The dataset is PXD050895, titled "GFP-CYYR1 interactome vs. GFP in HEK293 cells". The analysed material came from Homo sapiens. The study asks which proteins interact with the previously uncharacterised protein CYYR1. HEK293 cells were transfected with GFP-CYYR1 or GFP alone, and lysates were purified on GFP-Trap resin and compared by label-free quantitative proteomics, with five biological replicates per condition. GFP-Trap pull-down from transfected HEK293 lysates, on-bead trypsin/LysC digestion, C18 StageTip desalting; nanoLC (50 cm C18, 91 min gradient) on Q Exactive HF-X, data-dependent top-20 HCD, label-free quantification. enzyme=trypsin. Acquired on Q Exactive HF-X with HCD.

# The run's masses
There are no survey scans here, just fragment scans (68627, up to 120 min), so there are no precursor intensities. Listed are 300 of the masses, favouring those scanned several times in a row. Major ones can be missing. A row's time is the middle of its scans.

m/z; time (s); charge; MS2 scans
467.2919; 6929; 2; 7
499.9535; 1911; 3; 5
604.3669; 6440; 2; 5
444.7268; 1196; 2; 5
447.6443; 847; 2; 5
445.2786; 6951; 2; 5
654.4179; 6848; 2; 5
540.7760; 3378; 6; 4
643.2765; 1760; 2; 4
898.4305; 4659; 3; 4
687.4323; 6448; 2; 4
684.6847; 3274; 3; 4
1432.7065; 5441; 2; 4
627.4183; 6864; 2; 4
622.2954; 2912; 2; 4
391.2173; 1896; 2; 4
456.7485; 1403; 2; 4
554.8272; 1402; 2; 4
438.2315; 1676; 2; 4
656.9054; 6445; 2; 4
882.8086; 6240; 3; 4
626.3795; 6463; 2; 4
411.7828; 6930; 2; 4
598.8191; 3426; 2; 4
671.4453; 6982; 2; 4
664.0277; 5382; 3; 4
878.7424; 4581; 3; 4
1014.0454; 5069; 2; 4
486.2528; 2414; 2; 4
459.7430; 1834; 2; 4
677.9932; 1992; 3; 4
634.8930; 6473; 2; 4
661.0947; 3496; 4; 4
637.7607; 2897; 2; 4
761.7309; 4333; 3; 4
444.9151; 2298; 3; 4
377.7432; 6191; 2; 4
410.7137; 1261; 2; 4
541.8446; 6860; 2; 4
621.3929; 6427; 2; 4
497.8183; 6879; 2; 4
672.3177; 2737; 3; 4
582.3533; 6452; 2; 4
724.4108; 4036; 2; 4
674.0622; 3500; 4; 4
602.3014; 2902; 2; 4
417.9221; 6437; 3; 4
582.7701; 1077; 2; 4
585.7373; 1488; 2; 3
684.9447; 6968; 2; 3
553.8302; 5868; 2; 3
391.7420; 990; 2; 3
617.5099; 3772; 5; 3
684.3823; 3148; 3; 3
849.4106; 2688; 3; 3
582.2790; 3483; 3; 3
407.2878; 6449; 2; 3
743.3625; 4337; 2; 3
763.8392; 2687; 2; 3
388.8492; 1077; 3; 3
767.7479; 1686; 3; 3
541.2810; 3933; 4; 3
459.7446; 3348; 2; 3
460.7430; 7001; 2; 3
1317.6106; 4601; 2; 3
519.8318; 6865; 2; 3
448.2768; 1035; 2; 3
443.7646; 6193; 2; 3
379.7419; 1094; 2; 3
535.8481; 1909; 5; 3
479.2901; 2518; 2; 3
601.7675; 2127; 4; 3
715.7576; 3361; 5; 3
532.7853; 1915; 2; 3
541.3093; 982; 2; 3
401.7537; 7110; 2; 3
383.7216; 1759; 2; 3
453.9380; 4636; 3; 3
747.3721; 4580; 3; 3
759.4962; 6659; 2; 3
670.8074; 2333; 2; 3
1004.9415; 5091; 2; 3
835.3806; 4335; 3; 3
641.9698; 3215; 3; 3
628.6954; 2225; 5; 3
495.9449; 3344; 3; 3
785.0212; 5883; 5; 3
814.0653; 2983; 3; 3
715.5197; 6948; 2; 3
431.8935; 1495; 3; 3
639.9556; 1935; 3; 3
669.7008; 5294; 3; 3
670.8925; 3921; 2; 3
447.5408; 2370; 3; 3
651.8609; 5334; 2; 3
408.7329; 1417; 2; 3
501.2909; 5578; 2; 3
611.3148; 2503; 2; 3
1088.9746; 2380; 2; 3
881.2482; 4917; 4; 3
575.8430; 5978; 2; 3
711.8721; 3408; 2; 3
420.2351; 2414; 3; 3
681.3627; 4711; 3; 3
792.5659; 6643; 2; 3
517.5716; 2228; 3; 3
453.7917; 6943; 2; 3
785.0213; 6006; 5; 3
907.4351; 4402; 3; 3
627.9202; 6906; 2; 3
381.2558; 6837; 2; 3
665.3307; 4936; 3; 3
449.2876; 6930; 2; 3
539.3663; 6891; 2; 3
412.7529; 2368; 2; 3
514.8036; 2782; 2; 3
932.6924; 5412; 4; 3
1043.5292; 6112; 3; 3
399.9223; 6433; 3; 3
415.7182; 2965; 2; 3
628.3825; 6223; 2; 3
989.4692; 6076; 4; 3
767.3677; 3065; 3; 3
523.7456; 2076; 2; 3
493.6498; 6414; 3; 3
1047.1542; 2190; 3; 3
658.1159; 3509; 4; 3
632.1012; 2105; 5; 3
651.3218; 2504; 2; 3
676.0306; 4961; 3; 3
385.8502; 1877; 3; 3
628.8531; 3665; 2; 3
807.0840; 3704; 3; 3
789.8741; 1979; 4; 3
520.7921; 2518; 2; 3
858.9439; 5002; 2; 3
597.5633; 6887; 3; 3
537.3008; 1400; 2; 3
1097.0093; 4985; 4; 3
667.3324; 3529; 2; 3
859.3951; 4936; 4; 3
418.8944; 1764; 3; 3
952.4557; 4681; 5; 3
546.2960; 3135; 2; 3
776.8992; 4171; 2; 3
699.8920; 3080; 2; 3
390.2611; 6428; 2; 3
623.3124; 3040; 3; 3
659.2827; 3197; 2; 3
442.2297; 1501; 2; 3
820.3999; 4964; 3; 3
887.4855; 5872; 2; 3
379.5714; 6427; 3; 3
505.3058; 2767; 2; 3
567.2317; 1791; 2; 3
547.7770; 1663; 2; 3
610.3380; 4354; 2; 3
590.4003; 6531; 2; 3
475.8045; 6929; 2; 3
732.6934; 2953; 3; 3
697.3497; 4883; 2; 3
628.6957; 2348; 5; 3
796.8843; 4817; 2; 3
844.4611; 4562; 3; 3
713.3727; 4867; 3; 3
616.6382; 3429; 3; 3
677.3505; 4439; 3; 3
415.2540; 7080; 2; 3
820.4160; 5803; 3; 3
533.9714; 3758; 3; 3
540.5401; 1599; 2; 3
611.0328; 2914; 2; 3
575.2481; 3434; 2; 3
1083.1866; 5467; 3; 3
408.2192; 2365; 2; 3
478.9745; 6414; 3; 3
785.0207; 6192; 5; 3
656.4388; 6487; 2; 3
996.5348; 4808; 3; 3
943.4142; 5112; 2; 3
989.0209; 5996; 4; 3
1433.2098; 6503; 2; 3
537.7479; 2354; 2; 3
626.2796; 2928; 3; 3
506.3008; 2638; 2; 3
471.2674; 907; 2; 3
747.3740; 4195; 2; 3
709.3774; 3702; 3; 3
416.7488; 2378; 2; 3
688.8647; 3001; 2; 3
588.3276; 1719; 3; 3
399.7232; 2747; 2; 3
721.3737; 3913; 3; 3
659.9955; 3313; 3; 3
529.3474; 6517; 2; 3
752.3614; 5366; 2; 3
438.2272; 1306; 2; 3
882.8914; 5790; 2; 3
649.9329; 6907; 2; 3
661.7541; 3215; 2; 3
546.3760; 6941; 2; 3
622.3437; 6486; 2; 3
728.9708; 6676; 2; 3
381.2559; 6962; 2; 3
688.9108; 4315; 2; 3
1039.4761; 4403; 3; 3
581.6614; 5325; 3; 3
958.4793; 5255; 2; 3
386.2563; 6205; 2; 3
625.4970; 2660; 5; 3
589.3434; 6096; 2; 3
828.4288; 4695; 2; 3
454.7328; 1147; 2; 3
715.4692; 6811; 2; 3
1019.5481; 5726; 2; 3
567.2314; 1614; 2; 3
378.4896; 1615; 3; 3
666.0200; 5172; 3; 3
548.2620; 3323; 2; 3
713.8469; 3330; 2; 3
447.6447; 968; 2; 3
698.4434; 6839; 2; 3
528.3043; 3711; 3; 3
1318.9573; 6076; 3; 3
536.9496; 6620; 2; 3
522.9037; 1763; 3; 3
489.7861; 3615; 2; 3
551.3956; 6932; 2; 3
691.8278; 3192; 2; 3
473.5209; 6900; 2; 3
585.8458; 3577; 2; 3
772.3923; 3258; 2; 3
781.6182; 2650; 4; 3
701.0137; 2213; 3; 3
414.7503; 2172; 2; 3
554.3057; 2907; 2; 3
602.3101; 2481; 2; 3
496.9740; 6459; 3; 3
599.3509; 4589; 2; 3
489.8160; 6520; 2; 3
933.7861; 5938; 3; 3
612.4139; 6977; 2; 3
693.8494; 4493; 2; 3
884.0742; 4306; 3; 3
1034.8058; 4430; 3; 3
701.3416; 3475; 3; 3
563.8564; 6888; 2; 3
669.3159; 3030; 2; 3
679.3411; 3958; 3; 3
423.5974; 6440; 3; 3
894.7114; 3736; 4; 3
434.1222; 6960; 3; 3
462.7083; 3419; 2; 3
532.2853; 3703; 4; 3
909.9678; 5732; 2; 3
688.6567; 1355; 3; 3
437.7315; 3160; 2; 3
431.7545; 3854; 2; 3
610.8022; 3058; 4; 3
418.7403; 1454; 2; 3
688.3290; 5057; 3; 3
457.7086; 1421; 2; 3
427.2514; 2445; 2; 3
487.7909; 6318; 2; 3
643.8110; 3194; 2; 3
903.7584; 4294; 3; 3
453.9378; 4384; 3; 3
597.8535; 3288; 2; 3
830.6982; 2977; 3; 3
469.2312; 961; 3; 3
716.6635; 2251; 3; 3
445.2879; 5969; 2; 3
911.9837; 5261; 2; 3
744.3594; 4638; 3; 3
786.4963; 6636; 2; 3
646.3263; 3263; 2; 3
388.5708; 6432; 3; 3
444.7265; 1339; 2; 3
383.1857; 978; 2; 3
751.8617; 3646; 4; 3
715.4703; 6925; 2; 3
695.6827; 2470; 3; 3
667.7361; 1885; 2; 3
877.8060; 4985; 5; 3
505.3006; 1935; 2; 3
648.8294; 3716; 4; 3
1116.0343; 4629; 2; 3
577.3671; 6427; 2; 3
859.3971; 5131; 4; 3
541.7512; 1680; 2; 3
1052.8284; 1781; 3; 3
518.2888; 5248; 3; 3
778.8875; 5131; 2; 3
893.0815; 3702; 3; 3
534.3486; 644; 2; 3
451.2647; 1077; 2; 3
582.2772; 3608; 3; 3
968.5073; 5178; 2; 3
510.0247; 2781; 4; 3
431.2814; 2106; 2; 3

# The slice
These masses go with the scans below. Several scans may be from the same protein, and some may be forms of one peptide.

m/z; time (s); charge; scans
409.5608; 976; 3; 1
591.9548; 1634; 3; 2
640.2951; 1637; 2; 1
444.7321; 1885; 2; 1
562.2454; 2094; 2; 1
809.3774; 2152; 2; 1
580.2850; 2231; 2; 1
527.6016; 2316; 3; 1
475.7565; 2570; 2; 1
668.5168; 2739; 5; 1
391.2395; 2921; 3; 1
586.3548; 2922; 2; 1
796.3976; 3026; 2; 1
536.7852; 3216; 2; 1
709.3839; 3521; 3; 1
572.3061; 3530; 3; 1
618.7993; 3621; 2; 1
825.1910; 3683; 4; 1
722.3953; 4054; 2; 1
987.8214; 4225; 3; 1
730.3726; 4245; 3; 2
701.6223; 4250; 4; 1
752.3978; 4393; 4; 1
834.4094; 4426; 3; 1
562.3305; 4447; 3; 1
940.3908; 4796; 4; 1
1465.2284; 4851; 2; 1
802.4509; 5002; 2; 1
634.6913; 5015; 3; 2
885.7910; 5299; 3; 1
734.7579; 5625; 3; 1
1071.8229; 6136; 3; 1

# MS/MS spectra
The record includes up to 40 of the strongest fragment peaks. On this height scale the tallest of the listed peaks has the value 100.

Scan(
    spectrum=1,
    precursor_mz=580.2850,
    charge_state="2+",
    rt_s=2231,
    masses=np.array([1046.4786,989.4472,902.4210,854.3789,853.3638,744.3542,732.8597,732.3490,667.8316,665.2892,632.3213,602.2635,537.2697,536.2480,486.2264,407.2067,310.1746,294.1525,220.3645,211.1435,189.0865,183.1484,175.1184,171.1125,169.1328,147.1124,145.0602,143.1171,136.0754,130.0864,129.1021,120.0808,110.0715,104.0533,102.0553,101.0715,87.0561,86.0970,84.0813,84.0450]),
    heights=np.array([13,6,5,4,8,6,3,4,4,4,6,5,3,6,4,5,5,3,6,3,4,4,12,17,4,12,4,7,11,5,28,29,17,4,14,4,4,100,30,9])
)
ID: IGSGTYGDVYK (0.99)
Labelled peaks: 84.0813: imm. K-NH3, 86.0970: imm. L/I, 129.1021: y1-H2O, 130.0864: y1-NH3, 136.0754: imm. Y, 143.1171: a2, 145.0602: internal GS, 147.1124: y1, 171.1125: b2, 310.1746: y2, 486.2264: y9-H2O^2+, 744.3542: y6, 902.4210: y8, 989.4472: y9, 1046.4786: y10
Likely co-fragmented peptide: KSEEDGKEYHFISTEEMTR [z=4] - 175.1184: y1, 407.2067: y3, 536.2480: y4, 665.2892: y5, 853.3638: y7

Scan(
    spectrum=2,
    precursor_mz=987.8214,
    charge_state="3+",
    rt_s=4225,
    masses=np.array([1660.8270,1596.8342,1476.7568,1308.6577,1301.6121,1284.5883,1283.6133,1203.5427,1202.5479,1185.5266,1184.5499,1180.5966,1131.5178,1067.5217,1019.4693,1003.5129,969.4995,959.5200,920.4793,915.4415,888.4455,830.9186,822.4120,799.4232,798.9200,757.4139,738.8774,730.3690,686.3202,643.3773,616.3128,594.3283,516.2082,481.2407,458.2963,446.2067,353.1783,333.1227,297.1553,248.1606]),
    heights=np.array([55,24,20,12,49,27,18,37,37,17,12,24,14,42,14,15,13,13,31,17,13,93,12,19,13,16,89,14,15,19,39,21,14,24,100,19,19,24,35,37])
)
ID: M(+15.99)GQLGLGNQTDAVPSPAQIM(+15.99)YNGQPITK (0.99)
Labelled peaks: 248.1606: y2, 297.1553: internal PAQ, 333.1227: b3, 446.2067: b4, 458.2963: y4, 481.2407: internal PSPAQ, 594.3283: internal PSPAQI, 616.3128: b6, 643.3773: y6, 730.3690: y13-NH3^2+, 738.8774: y13^2+, 757.4139: y7, 798.9200: y15-CH4SO^2+, 799.4232: y15-CH4SO^2+ iso1, 822.4120: y15-NH3^2+, 830.9186: y15^2+, 915.4415: b9, 920.4793: y8, 1067.5217: y9, 1131.5178: b11, 1180.5966: y10, 1184.5499: b12-H2O, 1185.5266: b12-NH3, 1202.5479: b12, 1203.5427: b12 iso1, 1283.6133: b13-H2O, 1284.5883: b13-NH3, 1301.6121: b13, 1308.6577: y11, 1476.7568: y13, 1596.8342: y15-CH4SO, 1660.8270: y15

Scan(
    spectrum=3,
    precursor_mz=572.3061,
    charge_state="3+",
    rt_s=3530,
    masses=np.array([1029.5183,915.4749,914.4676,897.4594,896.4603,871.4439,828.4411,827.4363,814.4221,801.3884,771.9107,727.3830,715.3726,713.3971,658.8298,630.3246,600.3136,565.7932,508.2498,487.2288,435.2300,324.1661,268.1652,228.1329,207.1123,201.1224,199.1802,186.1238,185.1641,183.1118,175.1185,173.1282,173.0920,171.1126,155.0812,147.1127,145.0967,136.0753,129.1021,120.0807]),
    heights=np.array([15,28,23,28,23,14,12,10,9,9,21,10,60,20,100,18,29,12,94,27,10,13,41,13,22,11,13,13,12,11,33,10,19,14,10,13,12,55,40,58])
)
ID: ATLLGEELASAAAARDR (0.99)
Labelled peaks: 145.0967: a2, 155.0812: b2-H2O, 173.0920: b2, 175.1185: y1, 268.1652: b3-H2O, 565.7932: y11^2+, 630.3246: y12^2+, 658.8298: y13^2+, 713.3971: b15^2+, 715.3726: y14^2+, 771.9107: y15^2+, 827.4363: b8, 871.4439: y9-NH3

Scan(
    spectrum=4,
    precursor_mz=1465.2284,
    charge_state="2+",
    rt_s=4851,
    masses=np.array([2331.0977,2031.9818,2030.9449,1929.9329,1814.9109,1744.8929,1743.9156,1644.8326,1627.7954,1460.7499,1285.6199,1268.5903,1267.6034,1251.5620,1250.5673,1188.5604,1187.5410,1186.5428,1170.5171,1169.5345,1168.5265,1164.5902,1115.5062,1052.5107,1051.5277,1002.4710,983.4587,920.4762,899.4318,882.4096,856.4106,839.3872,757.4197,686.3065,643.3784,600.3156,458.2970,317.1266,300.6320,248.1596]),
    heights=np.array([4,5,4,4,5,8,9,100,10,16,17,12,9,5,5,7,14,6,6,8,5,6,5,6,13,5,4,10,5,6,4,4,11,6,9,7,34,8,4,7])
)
Against scan 2, the neutral mass is about 32.00 Da lighter. Shared peaks include scan 2's y2, y4, y6, y7 and y8.
ID: MGQLGLGNQTDAVPSPAQIMYNGQPITK (0.99)
Labelled peaks: 248.1596: y2, 317.1266: b3, 458.2970: y4, 600.3156: b6, 643.3784: y6, 757.4197: y7, 882.4096: b9-NH3, 899.4318: b9, 920.4762: y8, 983.4587: b10-NH3, 1051.5277: y9, 1115.5062: b11, 1164.5902: y10, 1168.5265: b12-H2O, 1169.5345: b12-NH3, 1186.5428: b12, 1267.6034: b13-H2O, 1268.5903: b13-NH3, 1285.6199: b13, 1460.7499: y13, 1627.7954: y15-NH3, 1644.8326: y15, 1743.9156: y16, 1814.9109: y17

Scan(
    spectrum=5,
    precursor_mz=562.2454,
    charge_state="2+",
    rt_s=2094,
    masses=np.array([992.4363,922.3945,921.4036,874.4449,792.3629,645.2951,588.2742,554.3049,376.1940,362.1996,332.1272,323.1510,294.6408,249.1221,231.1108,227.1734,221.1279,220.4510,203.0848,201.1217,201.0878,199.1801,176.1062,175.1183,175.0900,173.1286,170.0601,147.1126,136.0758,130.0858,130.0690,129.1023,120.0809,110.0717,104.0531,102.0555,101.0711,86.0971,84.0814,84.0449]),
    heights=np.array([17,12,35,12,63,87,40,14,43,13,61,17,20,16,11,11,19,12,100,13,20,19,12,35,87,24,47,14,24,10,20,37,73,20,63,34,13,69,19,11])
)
ID: MAEFGPDSGGR (0.99)
Labelled peaks: 84.0449: imm. E-H2O, 102.0555: imm. E, 104.0531: imm. M, 120.0809: imm. F, 175.0900: a2, 175.1183: y1, 201.0878: internal AE, 203.0848: b2, 294.6408: y6^2+, 323.1510: y7^2+, 332.1272: b3, 376.1940: y4, 588.2742: y6, 645.2951: y7, 792.3629: y8, 921.4036: y9, 992.4363: y10

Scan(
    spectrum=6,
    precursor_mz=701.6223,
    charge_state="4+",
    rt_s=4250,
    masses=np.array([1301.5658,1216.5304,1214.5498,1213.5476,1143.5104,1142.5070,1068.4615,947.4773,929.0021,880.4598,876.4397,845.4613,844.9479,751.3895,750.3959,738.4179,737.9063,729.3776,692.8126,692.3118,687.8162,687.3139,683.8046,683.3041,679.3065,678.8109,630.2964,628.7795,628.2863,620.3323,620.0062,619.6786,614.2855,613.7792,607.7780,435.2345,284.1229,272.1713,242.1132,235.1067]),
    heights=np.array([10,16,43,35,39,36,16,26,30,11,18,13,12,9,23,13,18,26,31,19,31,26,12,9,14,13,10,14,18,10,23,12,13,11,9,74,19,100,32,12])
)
ID: KLGNNCVFAPADVTSEKDVQTALALAK (0.90)
Labelled peaks: 284.1229: internal PAD, 619.6786: y18^3+, 630.2964: b6, 729.3776: b7, 737.9063: y14^2+, 844.9479: y16^2+, 876.4397: b8, 880.4598: y17^2+, 929.0021: y18^2+, 947.4773: b9, 1213.5476: b12-NH3, 1214.5498: b12-NH3 iso1

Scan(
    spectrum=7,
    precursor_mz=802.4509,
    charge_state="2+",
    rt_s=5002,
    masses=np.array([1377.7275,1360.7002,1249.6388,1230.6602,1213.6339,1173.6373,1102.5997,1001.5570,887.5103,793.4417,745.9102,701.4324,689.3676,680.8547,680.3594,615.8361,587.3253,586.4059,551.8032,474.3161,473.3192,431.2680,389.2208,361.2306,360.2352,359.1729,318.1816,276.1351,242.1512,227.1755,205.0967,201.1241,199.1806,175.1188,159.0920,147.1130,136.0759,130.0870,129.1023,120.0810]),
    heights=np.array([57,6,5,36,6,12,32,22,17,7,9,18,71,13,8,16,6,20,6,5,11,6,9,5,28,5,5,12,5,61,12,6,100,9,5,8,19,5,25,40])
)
ID: LIFGATNWDLIGRK (0.99)
Labelled peaks: 120.0810: imm. F, 129.1023: y1-H2O, 130.0870: y1-NH3, 147.1130: y1, 159.0920: imm. W, 199.1806: a2, 205.0967: internal FG, 227.1755: b2, 276.1351: internal FGA, 318.1816: internal IFG, 360.2352: y3, 389.2208: internal IFGA, 431.2680: b4, 473.3192: y4, 551.8032: y9^2+, 586.4059: y5, 587.3253: y10^2+, 615.8361: y11^2+, 680.3594: y12-H2O^2+, 680.8547: y12-NH3^2+, 689.3676: y12^2+, 701.4324: y6, 745.9102: y13^2+, 793.4417: prec-H2O^2+, 887.5103: y7, 1001.5570: y8, 1102.5997: y9, 1173.6373: y10, 1213.6339: y11-NH3, 1230.6602: y11, 1360.7002: y12-NH3, 1377.7275: y12

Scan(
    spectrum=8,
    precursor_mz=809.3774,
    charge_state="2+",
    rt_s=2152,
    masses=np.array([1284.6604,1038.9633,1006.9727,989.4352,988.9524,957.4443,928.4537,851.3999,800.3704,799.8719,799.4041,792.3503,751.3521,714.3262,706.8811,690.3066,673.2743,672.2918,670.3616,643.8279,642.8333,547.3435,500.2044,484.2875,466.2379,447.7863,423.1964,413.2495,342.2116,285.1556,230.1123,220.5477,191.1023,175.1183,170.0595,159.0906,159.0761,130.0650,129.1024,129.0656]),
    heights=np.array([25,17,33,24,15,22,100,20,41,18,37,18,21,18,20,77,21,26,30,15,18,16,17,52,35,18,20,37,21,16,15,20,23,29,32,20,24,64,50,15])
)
ID: KAAAAAWEEPSSGNGTA (0.90)
Labelled peaks: 159.0761: internal GT, 159.0906: imm. W, 191.1023: y2, 230.1123: y3-H2O, 285.1556: internal AAAA, 342.2116: b4, 413.2495: b5, 484.2875: b6, 670.3616: b7, 672.2918: y8-H2O, 673.2743: y8-NH3, 690.3066: y8, 714.3262: b15^2+, 799.4041: b8, 800.3704: prec-H2O^2+, 928.4537: b9

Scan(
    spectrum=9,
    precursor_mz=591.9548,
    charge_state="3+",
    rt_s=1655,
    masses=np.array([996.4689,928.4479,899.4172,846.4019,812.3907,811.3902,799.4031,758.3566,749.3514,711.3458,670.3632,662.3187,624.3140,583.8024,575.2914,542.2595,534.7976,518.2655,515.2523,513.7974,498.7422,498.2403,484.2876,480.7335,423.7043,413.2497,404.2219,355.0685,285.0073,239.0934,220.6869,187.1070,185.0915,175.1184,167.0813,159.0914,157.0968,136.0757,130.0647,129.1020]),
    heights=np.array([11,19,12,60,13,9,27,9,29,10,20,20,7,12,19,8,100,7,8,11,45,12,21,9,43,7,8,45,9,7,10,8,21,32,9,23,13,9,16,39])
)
Relative to scan 8, the neutral mass is about 156.10 Da heavier. Recurring here: that scan's b5, b6, b7, b8 and b9. Moved by the same mass: scan 8's y8 to 846.4019 (y9 here).
ID: KAAAAAWEEPSSGNGTAR (0.99)
Labelled peaks: 157.0968: internal PS-CO, 159.0914: imm. W, 167.0813: internal PS-H2O, 175.1184: y1, 185.0915: internal PS, 404.2219: y4, 413.2497: b5, 423.7043: y9^2+, 484.2876: b6, 518.2655: y5, 575.2914: y6, 662.3187: y7, 670.3632: b7, 749.3514: y8, 799.4031: b8, 846.4019: y9, 928.4479: b9

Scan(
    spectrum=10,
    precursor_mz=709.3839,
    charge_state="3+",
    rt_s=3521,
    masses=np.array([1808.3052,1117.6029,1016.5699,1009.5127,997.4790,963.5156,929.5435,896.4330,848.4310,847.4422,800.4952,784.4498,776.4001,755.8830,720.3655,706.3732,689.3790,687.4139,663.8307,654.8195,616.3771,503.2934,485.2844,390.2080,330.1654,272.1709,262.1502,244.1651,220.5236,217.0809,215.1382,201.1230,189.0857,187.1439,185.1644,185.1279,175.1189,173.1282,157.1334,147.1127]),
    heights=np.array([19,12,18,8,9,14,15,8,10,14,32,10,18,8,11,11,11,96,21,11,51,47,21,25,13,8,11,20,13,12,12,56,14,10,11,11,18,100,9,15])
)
ID: SLETEHKALTSEIALLQSR (0.99)
Labelled peaks: 157.1334: internal AL-CO, 173.1282: a2, 175.1189: y1, 185.1279: internal AL, 187.1439: internal LT-CO, 189.0857: internal TS, 201.1230: b2, 215.1382: internal LT, 217.0809: internal SE, 262.1502: y2, 330.1654: b3, 390.2080: y3, 485.2844: y4-H2O, 503.2934: y4, 616.3771: y5, 654.8195: b12-H2O^2+, 663.8307: b12^2+, 687.4139: y6, 720.3655: b13^2+, 755.8830: b14^2+, 800.4952: y7, 896.4330: b8, 929.5435: y8, 963.5156: y17^2+, 1016.5699: y9, 1117.6029: y10

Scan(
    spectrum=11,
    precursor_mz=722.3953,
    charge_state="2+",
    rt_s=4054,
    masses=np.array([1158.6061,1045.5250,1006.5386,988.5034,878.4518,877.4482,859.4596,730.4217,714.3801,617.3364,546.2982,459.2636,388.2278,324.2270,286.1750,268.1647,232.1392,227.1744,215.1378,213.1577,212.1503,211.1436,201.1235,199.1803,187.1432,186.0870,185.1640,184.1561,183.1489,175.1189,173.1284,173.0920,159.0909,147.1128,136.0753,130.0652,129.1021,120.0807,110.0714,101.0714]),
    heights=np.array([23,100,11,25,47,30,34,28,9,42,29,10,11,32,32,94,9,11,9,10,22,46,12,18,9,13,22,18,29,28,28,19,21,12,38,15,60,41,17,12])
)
ID: ATLLGEELASAAAAR (0.99)
Labelled peaks: 173.0920: b2, 175.1189: y1, 187.1432: internal TL-CO, 199.1803: internal LL-CO, 215.1378: internal TL, 227.1744: internal LL, 268.1647: b3-H2O, 286.1750: b3, 388.2278: y4, 459.2636: y5, 546.2982: y6, 617.3364: y7, 730.4217: y8, 859.4596: y9, 988.5034: y10, 1045.5250: y11, 1158.6061: y12

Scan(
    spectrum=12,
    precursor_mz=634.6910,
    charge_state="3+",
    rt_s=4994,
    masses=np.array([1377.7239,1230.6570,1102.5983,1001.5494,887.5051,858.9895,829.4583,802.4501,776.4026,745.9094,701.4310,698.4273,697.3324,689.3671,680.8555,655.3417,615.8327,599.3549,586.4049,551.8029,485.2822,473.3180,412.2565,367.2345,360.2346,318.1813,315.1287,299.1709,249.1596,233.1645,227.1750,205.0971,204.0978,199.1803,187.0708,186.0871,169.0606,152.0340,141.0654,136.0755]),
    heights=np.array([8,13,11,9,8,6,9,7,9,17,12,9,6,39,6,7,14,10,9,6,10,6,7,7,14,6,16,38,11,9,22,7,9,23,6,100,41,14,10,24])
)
Against scan 7, the neutral mass is about 298.16 Da heavier. The peaks in common include scan 7's y8, y9, y9^2+, y11, y11^2+, y12, y12^2+ and y13^2+.
ID: GQLLIFGATNWDLIGRK (0.99)
Labelled peaks: 169.0606: b2-NH3, 186.0871: b2, 199.1803: internal LL-CO, 205.0971: internal FG, 227.1750: internal LL, 299.1709: b3, 318.1813: internal IFG, 360.2346: y3, 412.2565: b4, 473.3180: y4, 551.8029: y9^2+, 586.4049: y5, 615.8327: y11^2+, 680.8555: y12-NH3^2+, 689.3671: y12^2+, 701.4310: y6, 745.9094: y13^2+, 802.4501: y14^2+, 858.9895: y15^2+, 887.5051: y7, 1001.5494: y8, 1102.5983: y9, 1230.6570: y11, 1377.7239: y12

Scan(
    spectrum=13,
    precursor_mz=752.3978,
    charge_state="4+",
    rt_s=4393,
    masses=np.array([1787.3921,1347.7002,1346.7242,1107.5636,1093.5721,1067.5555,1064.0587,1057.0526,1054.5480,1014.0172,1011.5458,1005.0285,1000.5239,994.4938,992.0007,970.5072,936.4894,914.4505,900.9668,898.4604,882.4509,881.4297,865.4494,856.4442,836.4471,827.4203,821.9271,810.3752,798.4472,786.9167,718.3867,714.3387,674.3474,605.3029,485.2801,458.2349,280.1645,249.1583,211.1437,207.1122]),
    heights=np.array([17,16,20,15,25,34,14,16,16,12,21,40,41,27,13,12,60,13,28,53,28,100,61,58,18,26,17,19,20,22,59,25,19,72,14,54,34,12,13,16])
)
ID: SLRELAQPSGGHLPQASPISVYLFPGER (0.90)
Labelled peaks: 211.1437: internal LP, 458.2349: y4, 605.3029: y5, 674.3474: y12-NH3^2+, 718.3867: y6, 798.4472: b7, 821.9271: b16^2+, 856.4442: b17-H2O^2+, 865.4494: b17^2+, 970.5072: b19^2+, 1005.0285: b20-H2O^2+, 1014.0172: b20^2+, 1054.5480: b21-H2O^2+, 1067.5555: y9, 1346.7242: b13, 1347.7002: y12-NH3

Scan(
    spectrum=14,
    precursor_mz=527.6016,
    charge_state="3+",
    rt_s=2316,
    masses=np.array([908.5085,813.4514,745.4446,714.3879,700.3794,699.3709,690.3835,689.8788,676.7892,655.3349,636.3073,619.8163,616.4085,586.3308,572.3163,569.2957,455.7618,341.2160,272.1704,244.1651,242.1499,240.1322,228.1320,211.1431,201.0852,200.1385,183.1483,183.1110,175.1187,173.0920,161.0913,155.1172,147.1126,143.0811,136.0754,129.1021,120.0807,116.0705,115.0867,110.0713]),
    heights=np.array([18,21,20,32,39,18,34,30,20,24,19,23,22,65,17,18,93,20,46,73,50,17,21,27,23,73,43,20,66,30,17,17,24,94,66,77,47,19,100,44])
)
ID: AAEATNDYETLVKR (0.99)
Labelled peaks: 115.0867: a2, 136.0754: imm. Y, 143.0811: b2, 175.1187: y1, 569.2957: y9^2+, 616.4085: y5, 619.8163: y10^2+, 655.3349: y11^2+, 745.4446: y6, 908.5085: y7

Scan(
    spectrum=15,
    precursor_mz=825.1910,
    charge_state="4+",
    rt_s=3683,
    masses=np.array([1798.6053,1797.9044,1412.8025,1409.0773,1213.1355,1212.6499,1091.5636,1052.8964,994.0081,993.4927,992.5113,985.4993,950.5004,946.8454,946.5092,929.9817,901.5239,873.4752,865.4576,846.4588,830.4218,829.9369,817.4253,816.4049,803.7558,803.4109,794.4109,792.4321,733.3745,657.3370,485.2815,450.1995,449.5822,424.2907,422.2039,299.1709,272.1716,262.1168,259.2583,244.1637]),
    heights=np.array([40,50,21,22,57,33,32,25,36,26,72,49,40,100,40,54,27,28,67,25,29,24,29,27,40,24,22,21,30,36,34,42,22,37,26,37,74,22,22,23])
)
ID: NVVKGEKVKPVFEEPPNPTNVEISLQQM(+15.99)K at M+3 (0.55)
Labelled peaks: 422.2039: y3, 792.4321: b14^2+, 946.5092: b17^2+, 985.4993: y17^2+, 992.5113: y8, 1091.5636: y9

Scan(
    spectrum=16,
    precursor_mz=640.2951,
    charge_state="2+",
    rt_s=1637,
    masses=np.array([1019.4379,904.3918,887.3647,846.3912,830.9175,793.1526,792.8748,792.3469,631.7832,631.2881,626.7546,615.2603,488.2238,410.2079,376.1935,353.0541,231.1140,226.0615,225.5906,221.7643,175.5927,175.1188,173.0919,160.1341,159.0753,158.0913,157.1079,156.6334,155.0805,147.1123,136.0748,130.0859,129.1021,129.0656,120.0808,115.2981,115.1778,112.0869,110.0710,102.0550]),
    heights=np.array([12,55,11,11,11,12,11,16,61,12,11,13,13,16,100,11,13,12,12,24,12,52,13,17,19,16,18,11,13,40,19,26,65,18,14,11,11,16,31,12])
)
Compared with scan 5, this peptide measures about 156.10 Da heavier. The peaks in common include that scan's y1 and y4. Moved by the same mass: that scan's b3 to 488.2238 (b4 here).
ID: RMAEFGPDSGGR (0.90)
Labelled peaks: 102.0550: imm. E, 112.0869: imm. R-NH3, 120.0808: imm. F, 157.1079: y1-H2O, 158.0913: y1-NH3, 175.1188: y1, 376.1935: y4, 488.2238: b4, 631.2881: prec-H2O^2+, 631.7832: prec-NH3^2+, 887.3647: b8-NH3, 904.3918: b8

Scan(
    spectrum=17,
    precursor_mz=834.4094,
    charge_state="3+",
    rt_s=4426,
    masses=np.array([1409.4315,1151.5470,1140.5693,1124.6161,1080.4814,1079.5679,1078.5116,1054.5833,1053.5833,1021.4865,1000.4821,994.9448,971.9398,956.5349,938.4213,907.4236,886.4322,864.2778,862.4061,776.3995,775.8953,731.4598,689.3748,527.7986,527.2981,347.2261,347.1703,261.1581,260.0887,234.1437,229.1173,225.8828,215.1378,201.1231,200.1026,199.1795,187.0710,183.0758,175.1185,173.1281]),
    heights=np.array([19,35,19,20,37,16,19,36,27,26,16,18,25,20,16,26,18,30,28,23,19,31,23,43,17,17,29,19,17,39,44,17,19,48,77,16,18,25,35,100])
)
ID: AQFLVEFESQNKEFLMEQQR (0.90)
Labelled peaks: 175.1185: y1, 183.0758: b2-NH3, 200.1026: b2, 347.1703: b3, 907.4236: y14^2+, 971.9398: y15^2+, 1021.4865: y16^2+, 1151.5470: y18^2+

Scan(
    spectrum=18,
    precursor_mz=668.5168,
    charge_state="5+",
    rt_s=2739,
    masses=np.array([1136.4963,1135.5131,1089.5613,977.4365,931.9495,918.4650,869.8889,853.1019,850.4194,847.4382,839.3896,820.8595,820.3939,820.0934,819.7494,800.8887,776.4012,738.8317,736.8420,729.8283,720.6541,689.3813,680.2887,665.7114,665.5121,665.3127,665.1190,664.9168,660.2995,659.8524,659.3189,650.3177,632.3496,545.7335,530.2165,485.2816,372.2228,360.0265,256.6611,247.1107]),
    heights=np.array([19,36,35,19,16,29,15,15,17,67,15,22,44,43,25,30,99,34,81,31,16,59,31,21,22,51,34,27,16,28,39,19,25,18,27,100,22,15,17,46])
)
ID: REEDGHTHQWTVYVKPYRNEDMSAYVK (0.90)
Labelled peaks: 530.2165: b4, 545.7335: b9^2+, 664.9168: prec-H2O^5+, 665.1190: prec-NH3^5+, 680.2887: b11-H2O^2+, 729.8283: b12-H2O^2+, 736.8420: y12^2+, 738.8317: b12^2+, 800.8887: y13^2+, 850.4194: y14^2+, 869.8889: b14^2+, 931.9495: y15^2+, 977.4365: b24^3+

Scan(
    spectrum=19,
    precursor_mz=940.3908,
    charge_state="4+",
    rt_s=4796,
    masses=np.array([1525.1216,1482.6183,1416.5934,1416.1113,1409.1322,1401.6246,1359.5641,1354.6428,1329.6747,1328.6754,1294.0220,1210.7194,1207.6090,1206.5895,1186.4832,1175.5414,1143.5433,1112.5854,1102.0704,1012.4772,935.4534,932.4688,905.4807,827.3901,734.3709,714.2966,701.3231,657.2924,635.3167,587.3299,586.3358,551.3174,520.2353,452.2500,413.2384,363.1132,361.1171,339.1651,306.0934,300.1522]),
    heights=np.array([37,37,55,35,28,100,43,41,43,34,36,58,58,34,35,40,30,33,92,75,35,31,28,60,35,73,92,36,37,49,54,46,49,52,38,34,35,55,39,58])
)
ID: MACGAEFSMIM(+15.99)DCKGNLYS(-18.01)FGCPEYGQLGHNSDGK (0.15); alternatively MACGAEFSMIM(+15.99)D(-18.01)CKGNLYSFGCPEYGQLGHNSDGK (0.15)
The peaks do not settle the modification site.
Labelled peaks under the best match: 306.0934: b3, 361.1171: internal CGAE, 363.1132: b4, 520.2353: y5, 657.2924: y6, 701.3231: y13^2+, 827.3901: y8, 1012.4772: y10, 1175.5414: y11, 1359.5641: y25^2+, 1401.6246: y13, 1416.1113: y26^2+

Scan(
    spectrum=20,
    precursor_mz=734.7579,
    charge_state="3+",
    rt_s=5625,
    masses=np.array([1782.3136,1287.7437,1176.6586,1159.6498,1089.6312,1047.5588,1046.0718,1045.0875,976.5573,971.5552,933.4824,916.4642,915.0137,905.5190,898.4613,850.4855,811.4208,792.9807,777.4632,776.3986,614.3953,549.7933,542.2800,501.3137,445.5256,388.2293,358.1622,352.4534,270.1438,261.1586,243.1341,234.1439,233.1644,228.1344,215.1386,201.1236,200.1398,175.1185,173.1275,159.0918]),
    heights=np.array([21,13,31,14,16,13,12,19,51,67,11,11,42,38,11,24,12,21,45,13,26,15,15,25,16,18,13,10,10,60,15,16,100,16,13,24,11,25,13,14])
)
ID: LFIEDLAIKLLDKDELVSK (0.99)
Labelled peaks: 215.1386: y4-NH3^2+, 233.1644: a2, 234.1439: y2, 243.1341: internal IE, 261.1586: b2, 358.1622: internal IED, 792.9807: y14^2+, 850.4855: y15^2+, 915.0137: y16^2+, 916.4642: y8-NH3, 933.4824: y8, 971.5552: y17^2+, 976.5573: b17-NH3^2+, 1045.0875: y18^2+, 1159.6498: y10, 1287.7437: y11
Likely co-fragmented peptide: QVTITGSAASISLAQYLINVR [z=3] - 175.1185: y1, 228.1344: b2, 388.2293: y3, 501.3137: y4, 614.3953: y5, 777.4632: y6, 905.5190: y7, 1089.6312: y9

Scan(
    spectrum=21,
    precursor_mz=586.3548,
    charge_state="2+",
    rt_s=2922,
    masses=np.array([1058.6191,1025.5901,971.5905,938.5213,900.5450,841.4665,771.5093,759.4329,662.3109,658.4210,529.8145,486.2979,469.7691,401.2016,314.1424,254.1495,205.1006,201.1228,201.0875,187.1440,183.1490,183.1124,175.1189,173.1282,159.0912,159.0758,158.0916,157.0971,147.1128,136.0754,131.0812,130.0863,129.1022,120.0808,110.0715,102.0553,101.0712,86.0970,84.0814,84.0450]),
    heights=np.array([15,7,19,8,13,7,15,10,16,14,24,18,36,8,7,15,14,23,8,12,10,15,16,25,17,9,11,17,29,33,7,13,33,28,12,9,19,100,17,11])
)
ID: LSAEILRLEK (0.99)
Labelled peaks: 84.0450: imm. E-H2O, 84.0814: imm. K-NH3, 86.0970: imm. L/I, 102.0553: imm. E, 129.1022: y1-H2O, 130.0863: y1-NH3, 131.0812: internal SA-CO, 147.1128: y1, 159.0758: internal SA, 173.1282: a2, 183.1124: b2-H2O, 201.0875: internal AE, 201.1228: b2, 254.1495: b3-H2O, 401.2016: b4, 486.2979: y8^2+, 529.8145: y9^2+, 658.4210: y5, 771.5093: y6, 900.5450: y7, 971.5905: y8, 1025.5901: b9, 1058.6191: y9

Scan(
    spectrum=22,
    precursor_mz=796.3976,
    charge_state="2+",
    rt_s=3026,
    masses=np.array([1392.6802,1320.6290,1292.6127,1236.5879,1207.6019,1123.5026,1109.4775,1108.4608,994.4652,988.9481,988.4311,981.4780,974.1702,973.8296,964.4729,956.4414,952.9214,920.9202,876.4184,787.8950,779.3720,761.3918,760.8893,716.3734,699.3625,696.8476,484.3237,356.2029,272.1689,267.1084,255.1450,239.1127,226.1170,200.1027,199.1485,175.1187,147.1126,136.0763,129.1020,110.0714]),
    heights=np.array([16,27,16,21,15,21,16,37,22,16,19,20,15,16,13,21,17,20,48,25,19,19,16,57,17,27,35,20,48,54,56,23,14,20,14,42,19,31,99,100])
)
ID: AQRIEYDCELVPR (0.99)
Labelled peaks: 136.0763: imm. Y, 175.1187: y1, 200.1027: b2, 255.1450: y2-NH3, 272.1689: y2, 356.2029: b3, 484.3237: y4, 696.8476: y11^2+, 716.3734: y6, 761.3918: b6, 876.4184: b7, 994.4652: y8, 1108.4608: b9, 1123.5026: y9, 1236.5879: y10, 1320.6290: b11, 1392.6802: y11

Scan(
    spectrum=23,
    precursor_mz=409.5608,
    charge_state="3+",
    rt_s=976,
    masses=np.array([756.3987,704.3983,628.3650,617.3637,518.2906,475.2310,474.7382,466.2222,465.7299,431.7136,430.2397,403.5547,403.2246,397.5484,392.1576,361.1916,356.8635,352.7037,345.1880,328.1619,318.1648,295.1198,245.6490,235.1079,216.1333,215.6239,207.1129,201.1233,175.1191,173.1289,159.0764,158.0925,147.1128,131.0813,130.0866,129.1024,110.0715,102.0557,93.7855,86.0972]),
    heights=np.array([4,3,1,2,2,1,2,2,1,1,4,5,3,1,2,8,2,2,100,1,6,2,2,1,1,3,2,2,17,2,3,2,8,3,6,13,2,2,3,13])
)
ID: SPAGPTVVSIGGGK (0.90)
Labelled peaks: 86.0972: imm. L/I, 129.1024: y1-H2O, 130.0866: y1-NH3, 131.0813: y3^2+, 147.1128: y1, 216.1333: y5^2+, 403.5547: prec-H2O^3+, 518.2906: y6, 617.3637: y7

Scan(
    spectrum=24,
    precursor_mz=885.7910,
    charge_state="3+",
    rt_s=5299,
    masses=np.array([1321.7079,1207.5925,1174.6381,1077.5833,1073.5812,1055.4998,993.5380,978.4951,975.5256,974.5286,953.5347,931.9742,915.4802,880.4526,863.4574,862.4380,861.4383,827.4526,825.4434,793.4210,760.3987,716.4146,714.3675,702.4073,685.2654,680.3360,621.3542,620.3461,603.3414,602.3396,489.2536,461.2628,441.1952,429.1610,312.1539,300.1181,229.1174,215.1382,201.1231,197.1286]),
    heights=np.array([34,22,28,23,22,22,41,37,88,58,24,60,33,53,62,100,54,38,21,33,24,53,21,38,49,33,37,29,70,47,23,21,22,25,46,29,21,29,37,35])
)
ID: LKDEDLLPSKYFEVDFPMIVTR (0.90)
Labelled peaks: 602.3396: y5-NH3, 714.3675: b6, 716.4146: y6, 827.4526: b7, 978.4951: y8, 993.5380: b9-H2O, 1077.5833: y9, 1207.5925: y20^2+
Likely co-fragmented peptide: ISHLNDLSIPVDEEDPSEDIFTVLTAEEKQR [z=4] - 201.1231: b2, 680.3360: b6, 760.3987: y6, 793.4210: b7, 861.4383: y7, 880.4526: b8, 974.5286: y8, 1174.6381: y10, 1321.7079: y11

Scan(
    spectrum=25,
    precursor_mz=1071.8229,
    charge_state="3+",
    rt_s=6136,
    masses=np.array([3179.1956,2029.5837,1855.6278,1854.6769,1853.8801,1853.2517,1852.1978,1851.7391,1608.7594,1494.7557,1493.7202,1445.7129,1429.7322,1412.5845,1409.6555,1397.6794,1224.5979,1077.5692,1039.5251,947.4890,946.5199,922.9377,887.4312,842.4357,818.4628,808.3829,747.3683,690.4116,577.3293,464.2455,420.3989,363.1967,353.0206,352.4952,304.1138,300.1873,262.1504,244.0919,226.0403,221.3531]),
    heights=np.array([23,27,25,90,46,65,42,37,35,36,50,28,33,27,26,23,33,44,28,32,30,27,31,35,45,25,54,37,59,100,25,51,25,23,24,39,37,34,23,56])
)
ID: TVVSEFYDEM(+15.99)IFQDPTAM(+15.99)MQQLLTTSR (0.90)
Labelled peaks: 244.0919: internal QD, 262.1504: y2, 300.1873: b3, 363.1967: y3, 464.2455: y4, 577.3293: y5, 690.4116: y6, 747.3683: y13^2+, 808.3829: b7-H2O, 818.4628: y7, 946.5199: y8, 1077.5692: y9, 1224.5979: y10, 1429.7322: y13-CH4SO, 1493.7202: y13, 1608.7594: y14

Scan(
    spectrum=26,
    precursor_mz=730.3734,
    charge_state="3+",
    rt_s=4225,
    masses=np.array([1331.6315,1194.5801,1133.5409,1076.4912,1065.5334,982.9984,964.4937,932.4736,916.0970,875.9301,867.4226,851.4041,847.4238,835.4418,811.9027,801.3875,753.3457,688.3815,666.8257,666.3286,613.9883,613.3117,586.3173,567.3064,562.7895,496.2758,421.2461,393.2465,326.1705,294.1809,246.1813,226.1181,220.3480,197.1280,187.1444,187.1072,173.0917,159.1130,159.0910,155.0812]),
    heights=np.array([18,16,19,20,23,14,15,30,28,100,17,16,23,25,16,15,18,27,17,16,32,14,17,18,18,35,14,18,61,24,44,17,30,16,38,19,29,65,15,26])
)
ID: (-17.03)-QLTLGAYKHETEFAELEVK (0.99)
Labelled peaks: 197.1280: a2, 246.1813: y2, 326.1705: b3, 421.2461: b4-H2O, 496.2758: b5, 562.7895: b10^2+, 567.3064: b6, 613.3117: b11^2+, 666.3286: y11^2+, 666.8257: y11^2+ iso1, 688.3815: y6, 811.9027: y13^2+, 835.4418: y7, 847.4238: y14^2+, 851.4041: b15^2+, 867.4226: y15-NH3^2+, 875.9301: y15^2+, 932.4736: y16^2+, 964.4937: y8, 982.9984: y17^2+, 1065.5334: y9, 1194.5801: y10, 1331.6315: y11

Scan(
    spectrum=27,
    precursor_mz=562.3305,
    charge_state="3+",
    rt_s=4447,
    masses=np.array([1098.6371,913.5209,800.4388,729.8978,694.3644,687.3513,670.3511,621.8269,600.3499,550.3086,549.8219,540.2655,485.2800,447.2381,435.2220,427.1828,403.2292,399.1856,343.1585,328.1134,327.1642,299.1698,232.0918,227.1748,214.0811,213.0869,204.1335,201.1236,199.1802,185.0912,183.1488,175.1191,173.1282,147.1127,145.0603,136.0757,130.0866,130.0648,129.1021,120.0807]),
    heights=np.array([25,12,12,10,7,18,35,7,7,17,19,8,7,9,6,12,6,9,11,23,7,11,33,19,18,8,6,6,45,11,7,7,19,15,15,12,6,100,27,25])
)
ID: LLASTTPEEILEKLK (0.90)
Labelled peaks: 129.1021: y1-H2O, 130.0866: y1-NH3, 147.1127: y1, 199.1802: a2, 227.1748: b2, 549.8219: y9^2+, 600.3499: y10^2+, 729.8978: y13^2+, 1098.6371: y9

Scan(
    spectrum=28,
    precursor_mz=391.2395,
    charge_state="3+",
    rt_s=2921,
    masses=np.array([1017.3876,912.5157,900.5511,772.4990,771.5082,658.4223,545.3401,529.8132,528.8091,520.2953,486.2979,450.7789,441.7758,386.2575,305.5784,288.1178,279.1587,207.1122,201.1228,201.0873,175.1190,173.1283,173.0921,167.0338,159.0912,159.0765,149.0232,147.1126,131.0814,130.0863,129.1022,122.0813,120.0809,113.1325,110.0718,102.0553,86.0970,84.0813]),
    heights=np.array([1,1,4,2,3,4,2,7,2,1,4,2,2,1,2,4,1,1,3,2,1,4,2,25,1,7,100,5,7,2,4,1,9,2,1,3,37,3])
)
Same neutral mass as scan 21, at another charge and at about the same time. The peaks in common include that scan's b2, y1, y5, y6, y7, y8^2+ and y9^2+.
ID: LSAEILRLEK (0.99)
Labelled peaks: 84.0813: imm. K-NH3, 86.0970: imm. L/I, 102.0553: imm. E, 129.1022: y1-H2O, 130.0863: y1-NH3, 147.1126: y1, 173.1283: a2, 201.1228: b2, 288.1178: internal SAE, 386.2575: y6^2+, 441.7758: y7-H2O^2+, 450.7789: y7^2+, 486.2979: y8^2+, 529.8132: y9^2+, 545.3401: y4, 658.4223: y5, 771.5082: y6, 900.5511: y7

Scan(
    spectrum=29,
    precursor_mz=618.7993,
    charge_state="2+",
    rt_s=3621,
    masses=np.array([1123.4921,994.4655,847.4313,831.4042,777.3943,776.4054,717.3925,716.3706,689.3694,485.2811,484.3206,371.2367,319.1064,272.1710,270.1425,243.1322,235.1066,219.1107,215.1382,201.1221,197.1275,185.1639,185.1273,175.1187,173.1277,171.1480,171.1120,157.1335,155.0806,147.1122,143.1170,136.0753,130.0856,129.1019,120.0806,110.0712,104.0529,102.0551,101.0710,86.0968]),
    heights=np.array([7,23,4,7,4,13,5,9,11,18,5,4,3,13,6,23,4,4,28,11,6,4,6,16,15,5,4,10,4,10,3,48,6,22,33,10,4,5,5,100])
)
Compared with scan 22, this peptide measures about 355.20 Da lighter. The peaks in common include scan 22's y1, y2, y4, y6, y8 and y9.
ID: IEYDCELVPR (0.99)
Labelled peaks: 86.0968: imm. L/I, 102.0551: imm. E, 136.0753: imm. Y, 175.1187: y1, 197.1275: internal VP, 215.1382: a2, 243.1322: b2, 272.1710: y2, 371.2367: y3, 484.3206: y4, 716.3706: y6, 831.4042: y7, 994.4655: y8, 1123.4921: y9

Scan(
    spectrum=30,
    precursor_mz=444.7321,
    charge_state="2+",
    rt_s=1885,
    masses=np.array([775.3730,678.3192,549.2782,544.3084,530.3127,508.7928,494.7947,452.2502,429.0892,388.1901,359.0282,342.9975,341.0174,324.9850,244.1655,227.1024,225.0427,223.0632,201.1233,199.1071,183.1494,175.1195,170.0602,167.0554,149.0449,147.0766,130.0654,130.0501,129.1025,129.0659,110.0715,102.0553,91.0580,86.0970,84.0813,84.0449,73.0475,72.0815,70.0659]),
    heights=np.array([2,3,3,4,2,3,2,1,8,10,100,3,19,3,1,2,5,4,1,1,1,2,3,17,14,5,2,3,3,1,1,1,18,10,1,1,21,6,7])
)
ID: LPEYNPR (0.90)
Labelled peaks: 70.0659: imm. P, 84.0449: imm. E-H2O, 86.0970: imm. L/I, 102.0553: imm. E, 175.1195: y1, 183.1494: a2, 388.1901: y6^2+, 549.2782: y4, 678.3192: y5, 775.3730: y6

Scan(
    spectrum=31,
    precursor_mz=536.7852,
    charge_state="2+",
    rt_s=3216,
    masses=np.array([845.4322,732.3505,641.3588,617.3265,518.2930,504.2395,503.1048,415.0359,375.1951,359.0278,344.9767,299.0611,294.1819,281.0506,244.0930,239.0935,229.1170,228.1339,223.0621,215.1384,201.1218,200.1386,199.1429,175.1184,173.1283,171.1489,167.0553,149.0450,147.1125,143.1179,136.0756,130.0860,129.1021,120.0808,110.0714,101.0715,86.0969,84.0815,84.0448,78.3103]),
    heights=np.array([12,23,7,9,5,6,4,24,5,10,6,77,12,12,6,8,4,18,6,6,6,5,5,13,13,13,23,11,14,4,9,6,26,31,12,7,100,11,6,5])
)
ID: GGIIDLEAER (0.99)
Labelled peaks: 84.0448: imm. E-H2O, 86.0969: imm. L/I, 175.1184: y1, 200.1386: a3, 228.1339: b3, 375.1951: y3, 504.2395: y4, 617.3265: y5, 732.3505: y6, 845.4322: y7

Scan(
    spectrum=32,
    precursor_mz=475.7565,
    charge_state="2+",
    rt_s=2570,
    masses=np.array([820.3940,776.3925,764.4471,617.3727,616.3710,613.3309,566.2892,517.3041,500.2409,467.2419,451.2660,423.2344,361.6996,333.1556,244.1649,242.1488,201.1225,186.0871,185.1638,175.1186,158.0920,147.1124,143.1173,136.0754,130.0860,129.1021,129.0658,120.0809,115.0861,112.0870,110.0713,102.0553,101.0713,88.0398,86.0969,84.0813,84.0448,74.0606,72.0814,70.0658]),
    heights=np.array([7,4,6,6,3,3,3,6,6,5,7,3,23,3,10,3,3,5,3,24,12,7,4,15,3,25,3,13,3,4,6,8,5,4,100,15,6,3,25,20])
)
ID: DLRDYIR (0.60)
Labelled peaks: 86.0969: imm. L/I, 88.0398: a1, 112.0870: imm. R-NH3, 136.0754: imm. Y, 158.0920: y1-NH3, 175.1186: y1, 201.1225: a2, 361.6996: y5^2+, 451.2660: y3, 467.2419: prec-NH3^2+, 500.2409: b4, 566.2892: y4, 776.3925: b6

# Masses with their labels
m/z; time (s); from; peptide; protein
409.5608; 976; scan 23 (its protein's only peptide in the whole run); SPAGPTVVSIGGGK; DBH (rests on one peptide)
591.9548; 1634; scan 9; KAAAAAWEEPSSGNGTAR; RCC2
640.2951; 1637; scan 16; RMAEFGPDSGGR; YEATS4
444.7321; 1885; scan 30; LPEYNPR; RCC2
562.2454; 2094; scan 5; MAEFGPDSGGR; YEATS4
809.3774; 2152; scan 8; KAAAAAWEEPSSGNGTA; RCC2
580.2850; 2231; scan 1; IGSGTYGDVYK; MAP4K3
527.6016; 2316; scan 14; AAEATNDYETLVKR; ERCC6L
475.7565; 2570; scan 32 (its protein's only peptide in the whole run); DLRDYIR (uncertain); KCNH3, if the peptide is right (rests on one peptide)
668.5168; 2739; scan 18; REEDGHTHQWTVYVKPYRNEDMSAYVK; YEATS4
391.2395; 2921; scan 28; LSAEILRLEK; CALCOCO1
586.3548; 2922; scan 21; LSAEILRLEK; CALCOCO1
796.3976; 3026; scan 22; AQRIEYDCELVPR; RCC2
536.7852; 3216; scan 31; GGIIDLEAER; RNF25
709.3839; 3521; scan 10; SLETEHKALTSEIALLQSR; RPN1
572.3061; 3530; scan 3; ATLLGEELASAAAARDR; CALCOCO1
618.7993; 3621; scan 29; IEYDCELVPR; RCC2
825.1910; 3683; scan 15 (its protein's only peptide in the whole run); NVVKGEKVKPVFEEPPNPTNVEISLQQM(+15.99)K at M+3 (uncertain); TMOD2, if the peptide is right (rests on one peptide)
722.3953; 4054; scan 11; ATLLGEELASAAAAR; CALCOCO1
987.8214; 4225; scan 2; M(+15.99)GQLGLGNQTDAVPSPAQIM(+15.99)YNGQPITK; RCC2
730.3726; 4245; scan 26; (-17.03)-QLTLGAYKHETEFAELEVK; YEATS4
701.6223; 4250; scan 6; KLGNNCVFAPADVTSEKDVQTALALAK; HSD17B10
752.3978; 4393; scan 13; SLRELAQPSGGHLPQASPISVYLFPGER; ATG2A
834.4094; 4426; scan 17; AQFLVEFESQNKEFLMEQQR; ERCC6L
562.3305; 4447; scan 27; LLASTTPEEILEKLK; C15orf40
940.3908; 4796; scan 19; MACGAEFSMIM(+15.99)DCKGNLYS(-18.01)FGCPEYGQLGHNSDGK (only a guess); RCC2, if the peptide is right
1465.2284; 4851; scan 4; MGQLGLGNQTDAVPSPAQIMYNGQPITK; RCC2
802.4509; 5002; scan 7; LIFGATNWDLIGRK; RCC2
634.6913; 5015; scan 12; GQLLIFGATNWDLIGRK; RCC2
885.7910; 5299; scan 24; LKDEDLLPSKYFEVDFPMIVTR; LCMT1
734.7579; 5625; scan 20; LFIEDLAIKLLDKDELVSK; TARBP1
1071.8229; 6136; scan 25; TVVSEFYDEM(+15.99)IFQDPTAM(+15.99)MQQLLTTSR; YEATS4

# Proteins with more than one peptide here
- Scans 2, 4, 7, 8, 9, 12, 22, 29 and 30: 8 peptides of Protein RCC2 (RCC2, Q9P258). These scans cover residues 5-22, 104-120, 231-258, 298-310 and 514-520 of its 522 residues. Scan 19 may belong here too.
- Scans 3, 11, 21 and 28: 3 peptides of Calcium-binding and coiled-coil domain-containing protein 1 (CALCOCO1, Q9P1Z2). These scans cover residues 359-375 and 429-438 of its 691 residues.
- Scans 5, 16, 18, 25 and 26: 5 peptides of YEATS domain-containing protein 4 (YEATS4, O95619). These scans cover residues 4-15, 38-64 and 133-178 of its 227 residues.
- Scans 14 and 17: 2 peptides of DNA excision repair protein ERCC-6-like (ERCC6L, Q2NKX8). These scans cover residues 704-723 and 1193-1206 of its 1250 residues.